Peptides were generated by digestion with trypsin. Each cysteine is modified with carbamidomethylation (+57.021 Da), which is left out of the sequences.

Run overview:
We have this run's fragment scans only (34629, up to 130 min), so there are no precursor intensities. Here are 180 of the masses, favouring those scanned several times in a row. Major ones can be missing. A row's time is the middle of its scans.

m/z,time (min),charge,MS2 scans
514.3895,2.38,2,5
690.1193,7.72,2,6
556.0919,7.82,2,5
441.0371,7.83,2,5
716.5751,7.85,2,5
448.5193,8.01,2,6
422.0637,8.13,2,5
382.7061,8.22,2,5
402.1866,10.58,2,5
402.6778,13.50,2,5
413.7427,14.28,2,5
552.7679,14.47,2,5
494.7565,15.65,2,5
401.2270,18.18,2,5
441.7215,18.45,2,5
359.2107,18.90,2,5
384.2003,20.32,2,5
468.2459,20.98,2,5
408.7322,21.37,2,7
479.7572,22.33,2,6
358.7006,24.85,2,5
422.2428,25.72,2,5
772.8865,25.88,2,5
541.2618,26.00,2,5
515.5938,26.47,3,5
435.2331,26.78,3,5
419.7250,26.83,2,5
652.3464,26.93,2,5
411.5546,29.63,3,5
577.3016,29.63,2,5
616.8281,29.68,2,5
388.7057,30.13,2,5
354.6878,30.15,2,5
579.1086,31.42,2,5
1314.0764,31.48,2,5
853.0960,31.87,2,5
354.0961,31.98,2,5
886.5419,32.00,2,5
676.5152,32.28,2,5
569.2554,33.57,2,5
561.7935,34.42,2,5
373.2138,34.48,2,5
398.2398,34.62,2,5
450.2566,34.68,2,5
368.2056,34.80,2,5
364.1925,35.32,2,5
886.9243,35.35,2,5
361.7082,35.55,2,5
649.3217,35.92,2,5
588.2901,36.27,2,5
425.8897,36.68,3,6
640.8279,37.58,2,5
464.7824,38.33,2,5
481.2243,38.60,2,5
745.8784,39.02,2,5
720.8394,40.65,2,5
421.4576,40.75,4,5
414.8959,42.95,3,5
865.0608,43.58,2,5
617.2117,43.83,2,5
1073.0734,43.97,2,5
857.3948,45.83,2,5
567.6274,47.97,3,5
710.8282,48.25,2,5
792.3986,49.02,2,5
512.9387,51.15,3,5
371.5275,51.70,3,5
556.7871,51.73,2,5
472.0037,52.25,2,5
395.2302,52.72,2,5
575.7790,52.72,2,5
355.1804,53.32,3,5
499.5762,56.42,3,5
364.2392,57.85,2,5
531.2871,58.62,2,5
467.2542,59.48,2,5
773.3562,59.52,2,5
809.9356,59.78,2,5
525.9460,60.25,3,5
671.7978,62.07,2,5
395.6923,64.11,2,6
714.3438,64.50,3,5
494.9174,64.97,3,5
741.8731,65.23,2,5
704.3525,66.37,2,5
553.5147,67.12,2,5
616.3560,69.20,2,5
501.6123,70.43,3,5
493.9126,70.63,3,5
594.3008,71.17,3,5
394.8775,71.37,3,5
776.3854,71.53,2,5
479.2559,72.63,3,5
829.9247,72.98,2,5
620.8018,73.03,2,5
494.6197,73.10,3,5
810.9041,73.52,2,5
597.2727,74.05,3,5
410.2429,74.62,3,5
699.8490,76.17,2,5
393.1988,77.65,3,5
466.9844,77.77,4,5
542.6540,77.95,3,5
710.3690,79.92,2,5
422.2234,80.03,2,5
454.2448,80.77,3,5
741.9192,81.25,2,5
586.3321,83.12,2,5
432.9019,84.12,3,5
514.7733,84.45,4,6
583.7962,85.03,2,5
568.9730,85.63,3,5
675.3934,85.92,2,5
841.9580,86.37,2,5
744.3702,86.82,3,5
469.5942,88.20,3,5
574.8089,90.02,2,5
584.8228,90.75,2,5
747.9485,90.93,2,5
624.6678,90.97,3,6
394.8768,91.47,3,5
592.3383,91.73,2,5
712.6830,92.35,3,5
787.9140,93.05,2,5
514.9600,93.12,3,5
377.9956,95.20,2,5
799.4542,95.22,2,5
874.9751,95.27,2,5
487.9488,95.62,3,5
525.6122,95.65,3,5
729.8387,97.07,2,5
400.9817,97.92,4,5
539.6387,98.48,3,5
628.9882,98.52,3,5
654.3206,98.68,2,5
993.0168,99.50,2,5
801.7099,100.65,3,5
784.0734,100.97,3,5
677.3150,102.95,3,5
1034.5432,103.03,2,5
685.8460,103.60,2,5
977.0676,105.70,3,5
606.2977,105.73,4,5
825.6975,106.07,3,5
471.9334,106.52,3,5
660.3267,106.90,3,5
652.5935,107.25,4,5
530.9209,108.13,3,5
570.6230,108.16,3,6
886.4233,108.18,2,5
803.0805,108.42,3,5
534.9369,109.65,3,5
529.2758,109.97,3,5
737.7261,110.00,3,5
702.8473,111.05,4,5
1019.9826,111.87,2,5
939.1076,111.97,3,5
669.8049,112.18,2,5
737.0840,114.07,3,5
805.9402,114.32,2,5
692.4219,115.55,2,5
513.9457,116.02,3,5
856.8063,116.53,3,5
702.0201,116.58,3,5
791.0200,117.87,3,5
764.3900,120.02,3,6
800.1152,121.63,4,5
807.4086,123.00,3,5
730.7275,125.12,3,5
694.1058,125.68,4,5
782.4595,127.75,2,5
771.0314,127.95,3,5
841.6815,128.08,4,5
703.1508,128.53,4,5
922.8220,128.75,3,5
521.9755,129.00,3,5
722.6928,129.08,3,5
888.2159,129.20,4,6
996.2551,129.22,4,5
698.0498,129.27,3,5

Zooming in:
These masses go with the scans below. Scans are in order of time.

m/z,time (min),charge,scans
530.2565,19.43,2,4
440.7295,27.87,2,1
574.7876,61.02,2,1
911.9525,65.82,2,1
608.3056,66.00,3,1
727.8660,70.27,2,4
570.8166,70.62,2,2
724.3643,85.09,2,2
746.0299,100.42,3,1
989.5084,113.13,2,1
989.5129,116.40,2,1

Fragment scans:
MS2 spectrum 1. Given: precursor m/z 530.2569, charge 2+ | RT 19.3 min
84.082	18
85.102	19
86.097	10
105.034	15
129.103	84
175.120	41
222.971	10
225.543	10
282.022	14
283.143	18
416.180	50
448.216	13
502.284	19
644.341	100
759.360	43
Interpretation: DGKDPVSGER (confidence 0.90)
Interpreted peaks:
84.082	imm(K-17)
175.120	y1
283.143	b3-18
416.180	b4
448.216	y4
644.341	y6
759.360	y7

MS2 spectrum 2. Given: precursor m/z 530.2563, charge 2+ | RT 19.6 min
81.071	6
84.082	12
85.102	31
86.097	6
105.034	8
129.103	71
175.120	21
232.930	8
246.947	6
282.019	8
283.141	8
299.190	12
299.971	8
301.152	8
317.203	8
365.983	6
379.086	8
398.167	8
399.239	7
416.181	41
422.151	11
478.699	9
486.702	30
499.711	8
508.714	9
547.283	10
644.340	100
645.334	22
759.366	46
The same precursor as scan 1 and at about the same time. Recurring here: scan 1's b4, y1, y6 and y7.
Interpretation: DGKDPVSGER (confidence 0.90)
Interpreted peaks:
84.082	imm(K-17)
175.120	y1
283.141	b3-18
301.152	b3
398.167	b4-18
416.181	b4
547.283	y5
644.340	y6
759.366	y7

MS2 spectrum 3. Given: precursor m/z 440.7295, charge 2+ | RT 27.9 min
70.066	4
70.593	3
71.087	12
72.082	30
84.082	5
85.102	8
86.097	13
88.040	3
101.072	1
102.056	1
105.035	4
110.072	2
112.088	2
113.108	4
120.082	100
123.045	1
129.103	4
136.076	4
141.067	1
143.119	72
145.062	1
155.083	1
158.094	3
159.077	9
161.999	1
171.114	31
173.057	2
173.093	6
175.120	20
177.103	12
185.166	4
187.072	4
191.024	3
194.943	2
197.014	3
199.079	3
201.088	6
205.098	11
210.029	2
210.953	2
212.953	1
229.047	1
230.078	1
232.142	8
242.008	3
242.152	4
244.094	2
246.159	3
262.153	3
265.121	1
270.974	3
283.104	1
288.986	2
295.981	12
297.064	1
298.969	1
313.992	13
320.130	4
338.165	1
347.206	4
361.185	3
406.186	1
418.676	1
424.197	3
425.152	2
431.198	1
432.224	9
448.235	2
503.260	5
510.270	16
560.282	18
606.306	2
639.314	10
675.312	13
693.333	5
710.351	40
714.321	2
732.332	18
Interpretation: AVAEYTAR (confidence 0.95)
Interpreted peaks:
72.082	imm(V)
102.056	imm(E)
112.088	imm(R-17)
136.076	imm(Y)
143.119	a2
155.083	internal TA-18
158.094	y1-17
171.114	b2
173.093	internal TA
175.120	y1
201.088	internal AE
242.152	b3
246.159	y2
265.121	internal YT
347.206	y3
432.224	parent-17(2+)
510.270	y4
639.314	y5
710.351	y6
Further peaks fit a co-eluting peptide: FGDGAAEGR, 2+, precursor 440.20. Ions: b2 205.098, y2 232.142, y3 361.185, y5 503.260, y6 560.282, y7 675.312, y8 732.332

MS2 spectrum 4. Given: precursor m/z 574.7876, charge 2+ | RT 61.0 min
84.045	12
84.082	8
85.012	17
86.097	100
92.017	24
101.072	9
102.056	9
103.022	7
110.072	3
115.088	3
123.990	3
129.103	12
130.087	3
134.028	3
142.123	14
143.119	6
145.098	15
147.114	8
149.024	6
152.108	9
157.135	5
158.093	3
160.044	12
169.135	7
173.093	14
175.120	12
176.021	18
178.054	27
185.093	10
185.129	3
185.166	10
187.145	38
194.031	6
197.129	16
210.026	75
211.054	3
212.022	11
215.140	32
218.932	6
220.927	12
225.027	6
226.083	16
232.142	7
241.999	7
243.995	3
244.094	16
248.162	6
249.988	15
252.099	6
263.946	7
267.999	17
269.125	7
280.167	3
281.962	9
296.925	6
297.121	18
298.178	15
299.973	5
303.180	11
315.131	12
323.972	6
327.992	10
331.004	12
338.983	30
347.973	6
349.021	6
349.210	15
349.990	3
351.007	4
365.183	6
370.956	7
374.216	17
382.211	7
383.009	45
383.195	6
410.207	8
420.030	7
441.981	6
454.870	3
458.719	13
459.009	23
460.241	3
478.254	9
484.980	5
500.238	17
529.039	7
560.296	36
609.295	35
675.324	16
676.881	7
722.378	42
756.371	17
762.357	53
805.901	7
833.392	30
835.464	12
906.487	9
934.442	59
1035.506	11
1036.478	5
Interpretation: LTTASDWAAGR (confidence 0.99)
Interpreted peaks:
86.097	imm(L/I)
158.093	y1-17
175.120	y1
187.145	a2
197.129	b2-18
215.140	b2
232.142	y2
298.178	b3-18
303.180	y3
374.216	y4
458.719	y9-18(2+)
560.296	y5
675.324	y6
762.357	y7
833.392	y8
934.442	y9
Further peaks fit a co-eluting peptide: ENALIMETTK, 2+, precursor 575.29. Ions: y1 147.114, b2 244.094, y2 248.162, b3 315.131, y3 349.210, y4 478.254, y5 609.295, y6 722.378, y7 835.464

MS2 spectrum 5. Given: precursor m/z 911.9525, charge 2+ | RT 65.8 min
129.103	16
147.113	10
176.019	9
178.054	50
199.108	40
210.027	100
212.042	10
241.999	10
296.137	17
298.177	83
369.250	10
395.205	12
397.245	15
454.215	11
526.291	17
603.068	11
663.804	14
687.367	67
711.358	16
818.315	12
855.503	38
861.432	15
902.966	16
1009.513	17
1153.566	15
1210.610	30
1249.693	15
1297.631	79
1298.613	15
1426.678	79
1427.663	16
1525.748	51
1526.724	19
Interpretation: TPVVESGGSGAGIKEFCK (confidence 0.99)
Interpreted peaks:
129.103	y1-18
147.113	y1
199.108	b2
298.177	b3
369.250	a4
397.245	b4
454.215	y3
526.291	b5
711.358	y5
861.432	y17(2+)
902.966	parent-18(2+)
1009.513	y9
1153.566	y11
1210.610	y12
1297.631	y13
1426.678	y14
1525.748	y15

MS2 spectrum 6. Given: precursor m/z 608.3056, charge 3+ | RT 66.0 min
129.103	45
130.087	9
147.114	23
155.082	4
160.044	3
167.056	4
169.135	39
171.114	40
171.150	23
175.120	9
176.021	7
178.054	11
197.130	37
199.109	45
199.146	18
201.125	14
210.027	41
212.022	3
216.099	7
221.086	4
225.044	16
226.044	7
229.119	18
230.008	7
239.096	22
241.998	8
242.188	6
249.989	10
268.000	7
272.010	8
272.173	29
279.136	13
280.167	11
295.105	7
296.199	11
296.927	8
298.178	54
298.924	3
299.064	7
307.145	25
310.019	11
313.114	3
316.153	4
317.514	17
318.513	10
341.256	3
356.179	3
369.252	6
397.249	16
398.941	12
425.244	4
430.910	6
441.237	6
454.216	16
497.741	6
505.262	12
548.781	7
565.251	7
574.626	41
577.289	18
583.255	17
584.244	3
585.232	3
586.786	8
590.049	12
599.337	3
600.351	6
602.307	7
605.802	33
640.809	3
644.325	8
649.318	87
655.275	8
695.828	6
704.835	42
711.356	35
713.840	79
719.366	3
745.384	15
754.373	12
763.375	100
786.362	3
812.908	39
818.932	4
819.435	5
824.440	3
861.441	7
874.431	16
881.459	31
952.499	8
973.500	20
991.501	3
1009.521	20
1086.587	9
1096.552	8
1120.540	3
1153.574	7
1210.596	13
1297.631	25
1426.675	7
Same neutral mass as scan 5, in a different charge state and at about the same time. Shared peaks include that scan's y3, y5, y9, y11, y12, y13, y14 and y17(2+).
Interpretation: TPVVESGGSGAGIKEFCK (confidence 0.99)
Interpreted peaks:
129.103	y1-18
130.087	y1-17
147.114	y1
169.135	internal PV-28
171.114	a2
171.150	internal VV-28
197.130	internal PV
199.109	b2
199.146	internal VV
201.125	internal VE-28
216.099	internal SGA
229.119	internal VE
242.188	internal IK
280.167	b3-18
296.199	internal PVV
298.178	b3
307.145	y2
316.153	internal VES
356.179	y5(2+)
369.252	a4
397.249	b4
425.244	internal PVVE
441.237	y7(2+)
454.216	y3
505.262	y9(2+)
548.781	y10(2+)
565.251	y4-18
574.626	y17(3+)
577.289	y11(2+)
583.255	y4
602.307	parent-18(3+)
605.802	y12(2+)
640.809	y13-17(2+)
649.318	y13(2+)
704.835	y14-18(2+)
711.356	y5
713.840	y14(2+)
754.373	y15-18(2+)
763.375	y15(2+)
812.908	y16(2+)
824.440	y6
861.441	y17(2+)
881.459	y7
952.499	y8
991.501	y9-18
1009.521	y9
1096.552	y10
1153.574	y11
1210.596	y12
1297.631	y13
1426.675	y14

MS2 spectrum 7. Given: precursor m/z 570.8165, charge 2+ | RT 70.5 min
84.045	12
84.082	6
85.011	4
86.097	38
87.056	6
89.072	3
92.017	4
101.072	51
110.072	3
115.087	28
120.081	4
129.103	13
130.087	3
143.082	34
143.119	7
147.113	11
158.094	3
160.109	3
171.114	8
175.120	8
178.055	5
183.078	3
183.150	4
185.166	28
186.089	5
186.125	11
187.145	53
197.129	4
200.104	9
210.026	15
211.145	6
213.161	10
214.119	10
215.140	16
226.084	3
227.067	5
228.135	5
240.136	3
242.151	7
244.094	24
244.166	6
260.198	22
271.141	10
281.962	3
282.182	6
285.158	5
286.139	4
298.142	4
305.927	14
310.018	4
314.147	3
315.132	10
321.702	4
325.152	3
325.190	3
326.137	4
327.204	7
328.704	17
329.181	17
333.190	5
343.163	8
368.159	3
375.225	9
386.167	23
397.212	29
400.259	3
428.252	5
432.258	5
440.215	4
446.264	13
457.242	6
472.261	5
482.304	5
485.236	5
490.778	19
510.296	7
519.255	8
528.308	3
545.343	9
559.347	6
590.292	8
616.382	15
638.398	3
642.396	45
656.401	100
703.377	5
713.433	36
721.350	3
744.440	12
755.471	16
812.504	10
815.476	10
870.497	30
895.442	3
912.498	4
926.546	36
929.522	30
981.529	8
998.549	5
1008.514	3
Interpretation: AAQDVPLADLK (confidence 0.99)
Interpreted peaks:
84.045	imm(Q-17)
84.082	imm(K-17)
86.097	imm(L/I)
101.072	imm(Q)
115.087	a2
129.103	y1-18
130.087	y1-17
143.082	b2
147.113	y1
260.198	y2
271.141	b3
282.182	internal PLA
315.132	internal AQD
328.704	y6(2+)
343.163	internal QDV
368.159	b4-18
375.225	y3
386.167	b4
397.212	internal PLAD
428.252	y4-18
440.215	internal QDVP
446.264	y4
457.242	a5
485.236	b5
490.778	y9-18(2+)
510.296	internal PLADL
559.347	y5
656.401	y6
755.471	y7
870.497	y8
981.529	y9-17
998.549	y9
Further peaks fit a co-eluting peptide: VINAQALVTGR, 2+, precursor 571.34. Ions: y1 175.120, b2 213.161, b3 327.204, y3 333.190, y4 432.258, y5 545.343, y6 616.382, y7 744.440, y8 815.476, y9 929.522

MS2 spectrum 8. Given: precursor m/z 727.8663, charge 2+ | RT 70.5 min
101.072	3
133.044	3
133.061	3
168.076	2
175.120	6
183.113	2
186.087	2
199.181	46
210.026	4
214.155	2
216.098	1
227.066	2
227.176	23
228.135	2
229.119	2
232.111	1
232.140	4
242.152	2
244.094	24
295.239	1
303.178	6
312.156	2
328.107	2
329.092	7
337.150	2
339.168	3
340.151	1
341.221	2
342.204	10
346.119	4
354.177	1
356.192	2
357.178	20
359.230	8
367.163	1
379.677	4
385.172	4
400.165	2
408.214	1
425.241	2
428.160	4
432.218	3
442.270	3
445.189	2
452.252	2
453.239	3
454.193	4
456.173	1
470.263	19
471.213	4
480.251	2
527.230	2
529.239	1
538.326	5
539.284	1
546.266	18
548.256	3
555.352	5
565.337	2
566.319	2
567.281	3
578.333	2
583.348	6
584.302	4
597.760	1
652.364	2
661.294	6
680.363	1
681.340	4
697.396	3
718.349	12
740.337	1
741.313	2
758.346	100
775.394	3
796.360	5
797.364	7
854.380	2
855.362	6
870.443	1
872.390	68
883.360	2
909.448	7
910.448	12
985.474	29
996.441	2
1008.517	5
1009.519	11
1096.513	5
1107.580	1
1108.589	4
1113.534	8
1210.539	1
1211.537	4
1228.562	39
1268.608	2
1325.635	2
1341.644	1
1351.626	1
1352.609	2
Interpretation: LIDQLNPDNEAGR (confidence 0.99)
Interpreted peaks:
101.072	imm(Q)
175.120	y1
199.181	a2
214.155	internal QL-28
216.098	internal DQ-28
227.176	b2
228.135	internal LN
229.119	internal ID
232.140	y2
242.152	internal QL
244.094	internal DQ
303.178	y3
342.204	b3
356.192	internal QLN
357.178	internal IDQ
379.677	y7(2+)
432.218	y4
442.270	a4
452.252	b4-18
453.239	b4-17
456.173	internal PDNE
470.263	b4
529.239	y5-17
546.266	y5
555.352	a5
565.337	b5-18
566.319	b5-17
583.348	b5
661.294	y6
680.363	b6-17
697.396	b6
740.337	y7-18
741.313	y7-17
758.346	y7
854.380	y8-18
855.362	y8-17
872.390	y8
985.474	y9
1096.513	y10-17
1113.534	y10
1211.537	y11-17
1228.562	y11
1341.644	y12
Further peaks fit a co-eluting peptide: QGCVVIDNSSAFR, 2+, precursor 726.85. Ions: b2 186.087, b3 346.119, b4 445.189, y7 796.360, y8 909.448, y9 1008.517, y10 1107.580

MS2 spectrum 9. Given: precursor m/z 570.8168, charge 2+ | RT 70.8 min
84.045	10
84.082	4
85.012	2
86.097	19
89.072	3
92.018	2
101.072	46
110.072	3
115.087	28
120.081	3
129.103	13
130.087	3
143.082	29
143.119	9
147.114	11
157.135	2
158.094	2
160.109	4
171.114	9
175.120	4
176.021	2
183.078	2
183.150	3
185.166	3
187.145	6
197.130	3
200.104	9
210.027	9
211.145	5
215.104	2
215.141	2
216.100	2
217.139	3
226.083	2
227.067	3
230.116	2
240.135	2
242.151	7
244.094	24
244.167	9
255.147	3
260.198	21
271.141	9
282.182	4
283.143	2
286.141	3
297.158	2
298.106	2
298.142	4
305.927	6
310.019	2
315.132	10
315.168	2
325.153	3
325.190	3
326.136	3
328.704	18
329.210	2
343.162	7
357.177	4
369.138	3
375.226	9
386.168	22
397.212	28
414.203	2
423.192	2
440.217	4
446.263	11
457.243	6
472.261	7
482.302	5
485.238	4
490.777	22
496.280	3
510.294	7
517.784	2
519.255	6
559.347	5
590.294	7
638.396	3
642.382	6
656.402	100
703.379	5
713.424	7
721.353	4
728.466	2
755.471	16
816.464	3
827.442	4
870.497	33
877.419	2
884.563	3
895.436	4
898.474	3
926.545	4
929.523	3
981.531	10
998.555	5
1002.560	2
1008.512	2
Same precursor as scan 7 and at about the same time. Shared peaks include scan 7's y3, y4, y5, y6, y6(2+), y7, y8 and y9.
Interpretation: AAQDVPLADLK (confidence 0.99)
Interpreted peaks:
84.045	imm(Q-17)
84.082	imm(K-17)
86.097	imm(L/I)
101.072	imm(Q)
115.087	a2
129.103	y1-18
130.087	y1-17
143.082	b2
147.114	y1
183.150	internal PL-28
197.130	internal VP
200.104	internal AQ
211.145	internal PL
215.104	internal DV
216.100	internal QD-28
244.094	internal QD
260.198	y2
271.141	b3
282.182	internal PLA
315.132	internal AQD
328.704	y6(2+)
343.162	internal QDV
369.138	b4-17
375.226	y3
386.168	b4
397.212	internal PLAD
414.203	internal AQDV
440.217	internal QDVP
446.263	y4
457.243	a5
485.238	b5
490.777	y9-18(2+)
510.294	internal PLADL
559.347	y5
638.396	y6-18
656.402	y6
755.471	y7
870.497	y8
981.531	y9-17
998.555	y9

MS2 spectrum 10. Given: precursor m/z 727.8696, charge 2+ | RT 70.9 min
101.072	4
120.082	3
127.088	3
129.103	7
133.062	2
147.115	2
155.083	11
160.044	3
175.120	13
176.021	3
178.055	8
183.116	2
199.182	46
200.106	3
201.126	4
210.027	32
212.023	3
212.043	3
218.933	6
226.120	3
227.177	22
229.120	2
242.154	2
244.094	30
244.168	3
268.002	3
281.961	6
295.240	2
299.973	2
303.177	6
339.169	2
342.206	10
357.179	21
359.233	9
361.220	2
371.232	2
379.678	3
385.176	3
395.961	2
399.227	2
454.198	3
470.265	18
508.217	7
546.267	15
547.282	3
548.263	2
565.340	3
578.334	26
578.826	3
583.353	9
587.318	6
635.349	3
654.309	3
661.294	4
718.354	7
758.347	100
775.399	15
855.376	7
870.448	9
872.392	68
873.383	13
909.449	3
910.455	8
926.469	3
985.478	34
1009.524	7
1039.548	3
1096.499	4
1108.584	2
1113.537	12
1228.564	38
The same precursor as scan 8 and at about the same time. Shared peaks include scan 8's y5, y6, y7, y7(2+), y8, y9, y10 and y11.
Interpretation: LIDQLNPDNEAGR (confidence 0.90)
Interpreted peaks:
101.072	imm(Q)
175.120	y1
199.182	a2
201.126	internal ID-28
227.177	b2
229.120	internal ID
242.154	internal QL
244.094	internal DQ
303.177	y3
342.206	b3
357.179	internal IDQ
379.678	y7(2+)
470.265	b4
546.267	y5
548.263	y10-18(2+)
565.340	b5-18
583.353	b5
661.294	y6
758.347	y7
872.392	y8
985.478	y9
1113.537	y10
1228.564	y11

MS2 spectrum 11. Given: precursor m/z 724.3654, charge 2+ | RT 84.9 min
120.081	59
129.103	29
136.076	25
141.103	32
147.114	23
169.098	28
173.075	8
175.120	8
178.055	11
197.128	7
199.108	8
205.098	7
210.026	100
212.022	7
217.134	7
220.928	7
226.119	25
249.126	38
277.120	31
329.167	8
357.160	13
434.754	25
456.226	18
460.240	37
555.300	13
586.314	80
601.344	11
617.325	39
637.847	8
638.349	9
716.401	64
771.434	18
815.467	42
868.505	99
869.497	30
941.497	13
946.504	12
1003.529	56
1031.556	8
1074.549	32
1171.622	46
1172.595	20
Interpretation: FEPAGMVVGNDAIK (confidence 0.99)
Interpreted peaks:
120.081	imm(F)
129.103	y1-18
141.103	internal PA-28
147.114	y1
169.098	internal PA
226.119	internal PAG
249.126	a2
277.120	b2
357.160	internal PAGM
555.300	internal PAGMVV
586.314	y12(2+)
617.325	y6
716.401	y7
815.467	y8
946.504	y9
1003.529	y10
1171.622	y12

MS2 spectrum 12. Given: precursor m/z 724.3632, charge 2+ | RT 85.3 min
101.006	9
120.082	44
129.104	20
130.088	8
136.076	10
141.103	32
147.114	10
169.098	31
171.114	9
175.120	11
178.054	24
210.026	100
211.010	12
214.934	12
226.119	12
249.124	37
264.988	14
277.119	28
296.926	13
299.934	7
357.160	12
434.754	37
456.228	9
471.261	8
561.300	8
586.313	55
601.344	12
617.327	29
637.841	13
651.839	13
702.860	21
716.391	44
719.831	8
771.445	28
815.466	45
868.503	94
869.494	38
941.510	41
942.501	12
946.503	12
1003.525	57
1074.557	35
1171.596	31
The same precursor as scan 11 and at about the same time. Shared peaks include that scan's y1, y6, y7, y8, y9, y10, y12 and y12(2+).
Interpretation: FEPAGMVVGNDAIK (confidence 0.99)
Interpreted peaks:
120.082	imm(F)
129.104	y1-18
130.088	y1-17
147.114	y1
226.119	internal PAG
249.124	a2
277.119	b2
357.160	internal PAGM
456.228	internal PAGMV
586.313	y12(2+)
617.327	y6
716.391	y7
815.466	y8
946.503	y9
1003.525	y10
1074.557	y11
1171.596	y12

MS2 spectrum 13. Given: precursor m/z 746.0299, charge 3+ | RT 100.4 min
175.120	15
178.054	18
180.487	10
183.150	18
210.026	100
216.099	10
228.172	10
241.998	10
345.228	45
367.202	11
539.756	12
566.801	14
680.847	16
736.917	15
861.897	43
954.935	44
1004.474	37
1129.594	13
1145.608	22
Interpretation: KVVWSCDPMHGNTITAAGYK via the M+1 peak (confidence 0.90)
Interpreted peaks:
228.172	b2
367.202	y3
566.801	y11(2+)
680.847	y13(2+)
861.897	y16(2+)
954.935	y17(2+)
1004.474	y18(2+)

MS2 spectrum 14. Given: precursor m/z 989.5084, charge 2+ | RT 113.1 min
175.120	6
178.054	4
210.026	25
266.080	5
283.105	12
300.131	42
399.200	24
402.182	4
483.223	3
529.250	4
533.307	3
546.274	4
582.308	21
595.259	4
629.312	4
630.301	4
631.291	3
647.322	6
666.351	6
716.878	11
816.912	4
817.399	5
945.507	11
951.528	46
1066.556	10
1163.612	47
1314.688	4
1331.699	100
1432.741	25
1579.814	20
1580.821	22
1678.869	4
Interpretation: NGQVFTPAPN(deam)GTFLSGITR (confidence 0.99)
Interpreted peaks:
175.120	y1
283.105	b3-17
300.131	b3
399.200	b4
529.250	b5-17
533.307	y5
546.274	b5
582.308	y11(2+)
629.312	b6-18
647.322	b6
666.351	y13(2+)
716.878	y14(2+)
951.528	y9
1066.556	y10
1163.612	y11
1314.688	y13-17
1331.699	y13
1432.741	y14
1579.814	y15
1580.821	y15 13C
1678.869	y16

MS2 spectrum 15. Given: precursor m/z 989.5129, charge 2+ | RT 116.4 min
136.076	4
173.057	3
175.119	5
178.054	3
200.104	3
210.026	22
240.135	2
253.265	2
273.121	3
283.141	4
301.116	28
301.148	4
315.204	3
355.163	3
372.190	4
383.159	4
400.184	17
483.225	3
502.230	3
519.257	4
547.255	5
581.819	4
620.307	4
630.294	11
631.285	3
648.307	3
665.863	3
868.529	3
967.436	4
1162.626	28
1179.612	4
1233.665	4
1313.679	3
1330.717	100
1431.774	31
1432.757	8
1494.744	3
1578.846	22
Interpretation: N(deam)GQVFTPAPNGTFLSGITR (confidence 0.90)
Interpreted peaks:
173.057	b2
175.119	y1
273.121	a3
283.141	internal APN
301.116	b3
372.190	a4
383.159	b4-17
400.184	b4
519.257	a5
547.255	b5
581.819	y11(2+)
620.307	a6
630.294	b6-18
631.285	b6-17
648.307	b6
665.863	y13(2+)
1162.626	y11
1233.665	y12
1313.679	y13-17
1330.717	y13
1431.774	y14
1578.846	y15

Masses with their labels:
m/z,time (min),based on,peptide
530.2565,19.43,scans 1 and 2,DGKDPVSGER
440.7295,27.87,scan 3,AVAEYTAR
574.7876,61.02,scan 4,LTTASDWAAGR
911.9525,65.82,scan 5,TPVVESGGSGAGIKEFCK
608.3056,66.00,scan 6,TPVVESGGSGAGIKEFCK
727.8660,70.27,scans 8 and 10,LIDQLNPDNEAGR
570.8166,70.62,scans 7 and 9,AAQDVPLADLK
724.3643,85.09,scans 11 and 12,FEPAGMVVGNDAIK
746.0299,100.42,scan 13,KVVWSCDPMHGNTITAAGYK via the M+1 peak
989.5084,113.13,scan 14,NGQVFTPAPN(deam)GTFLSGITR
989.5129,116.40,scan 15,N(deam)GQVFTPAPNGTFLSGITR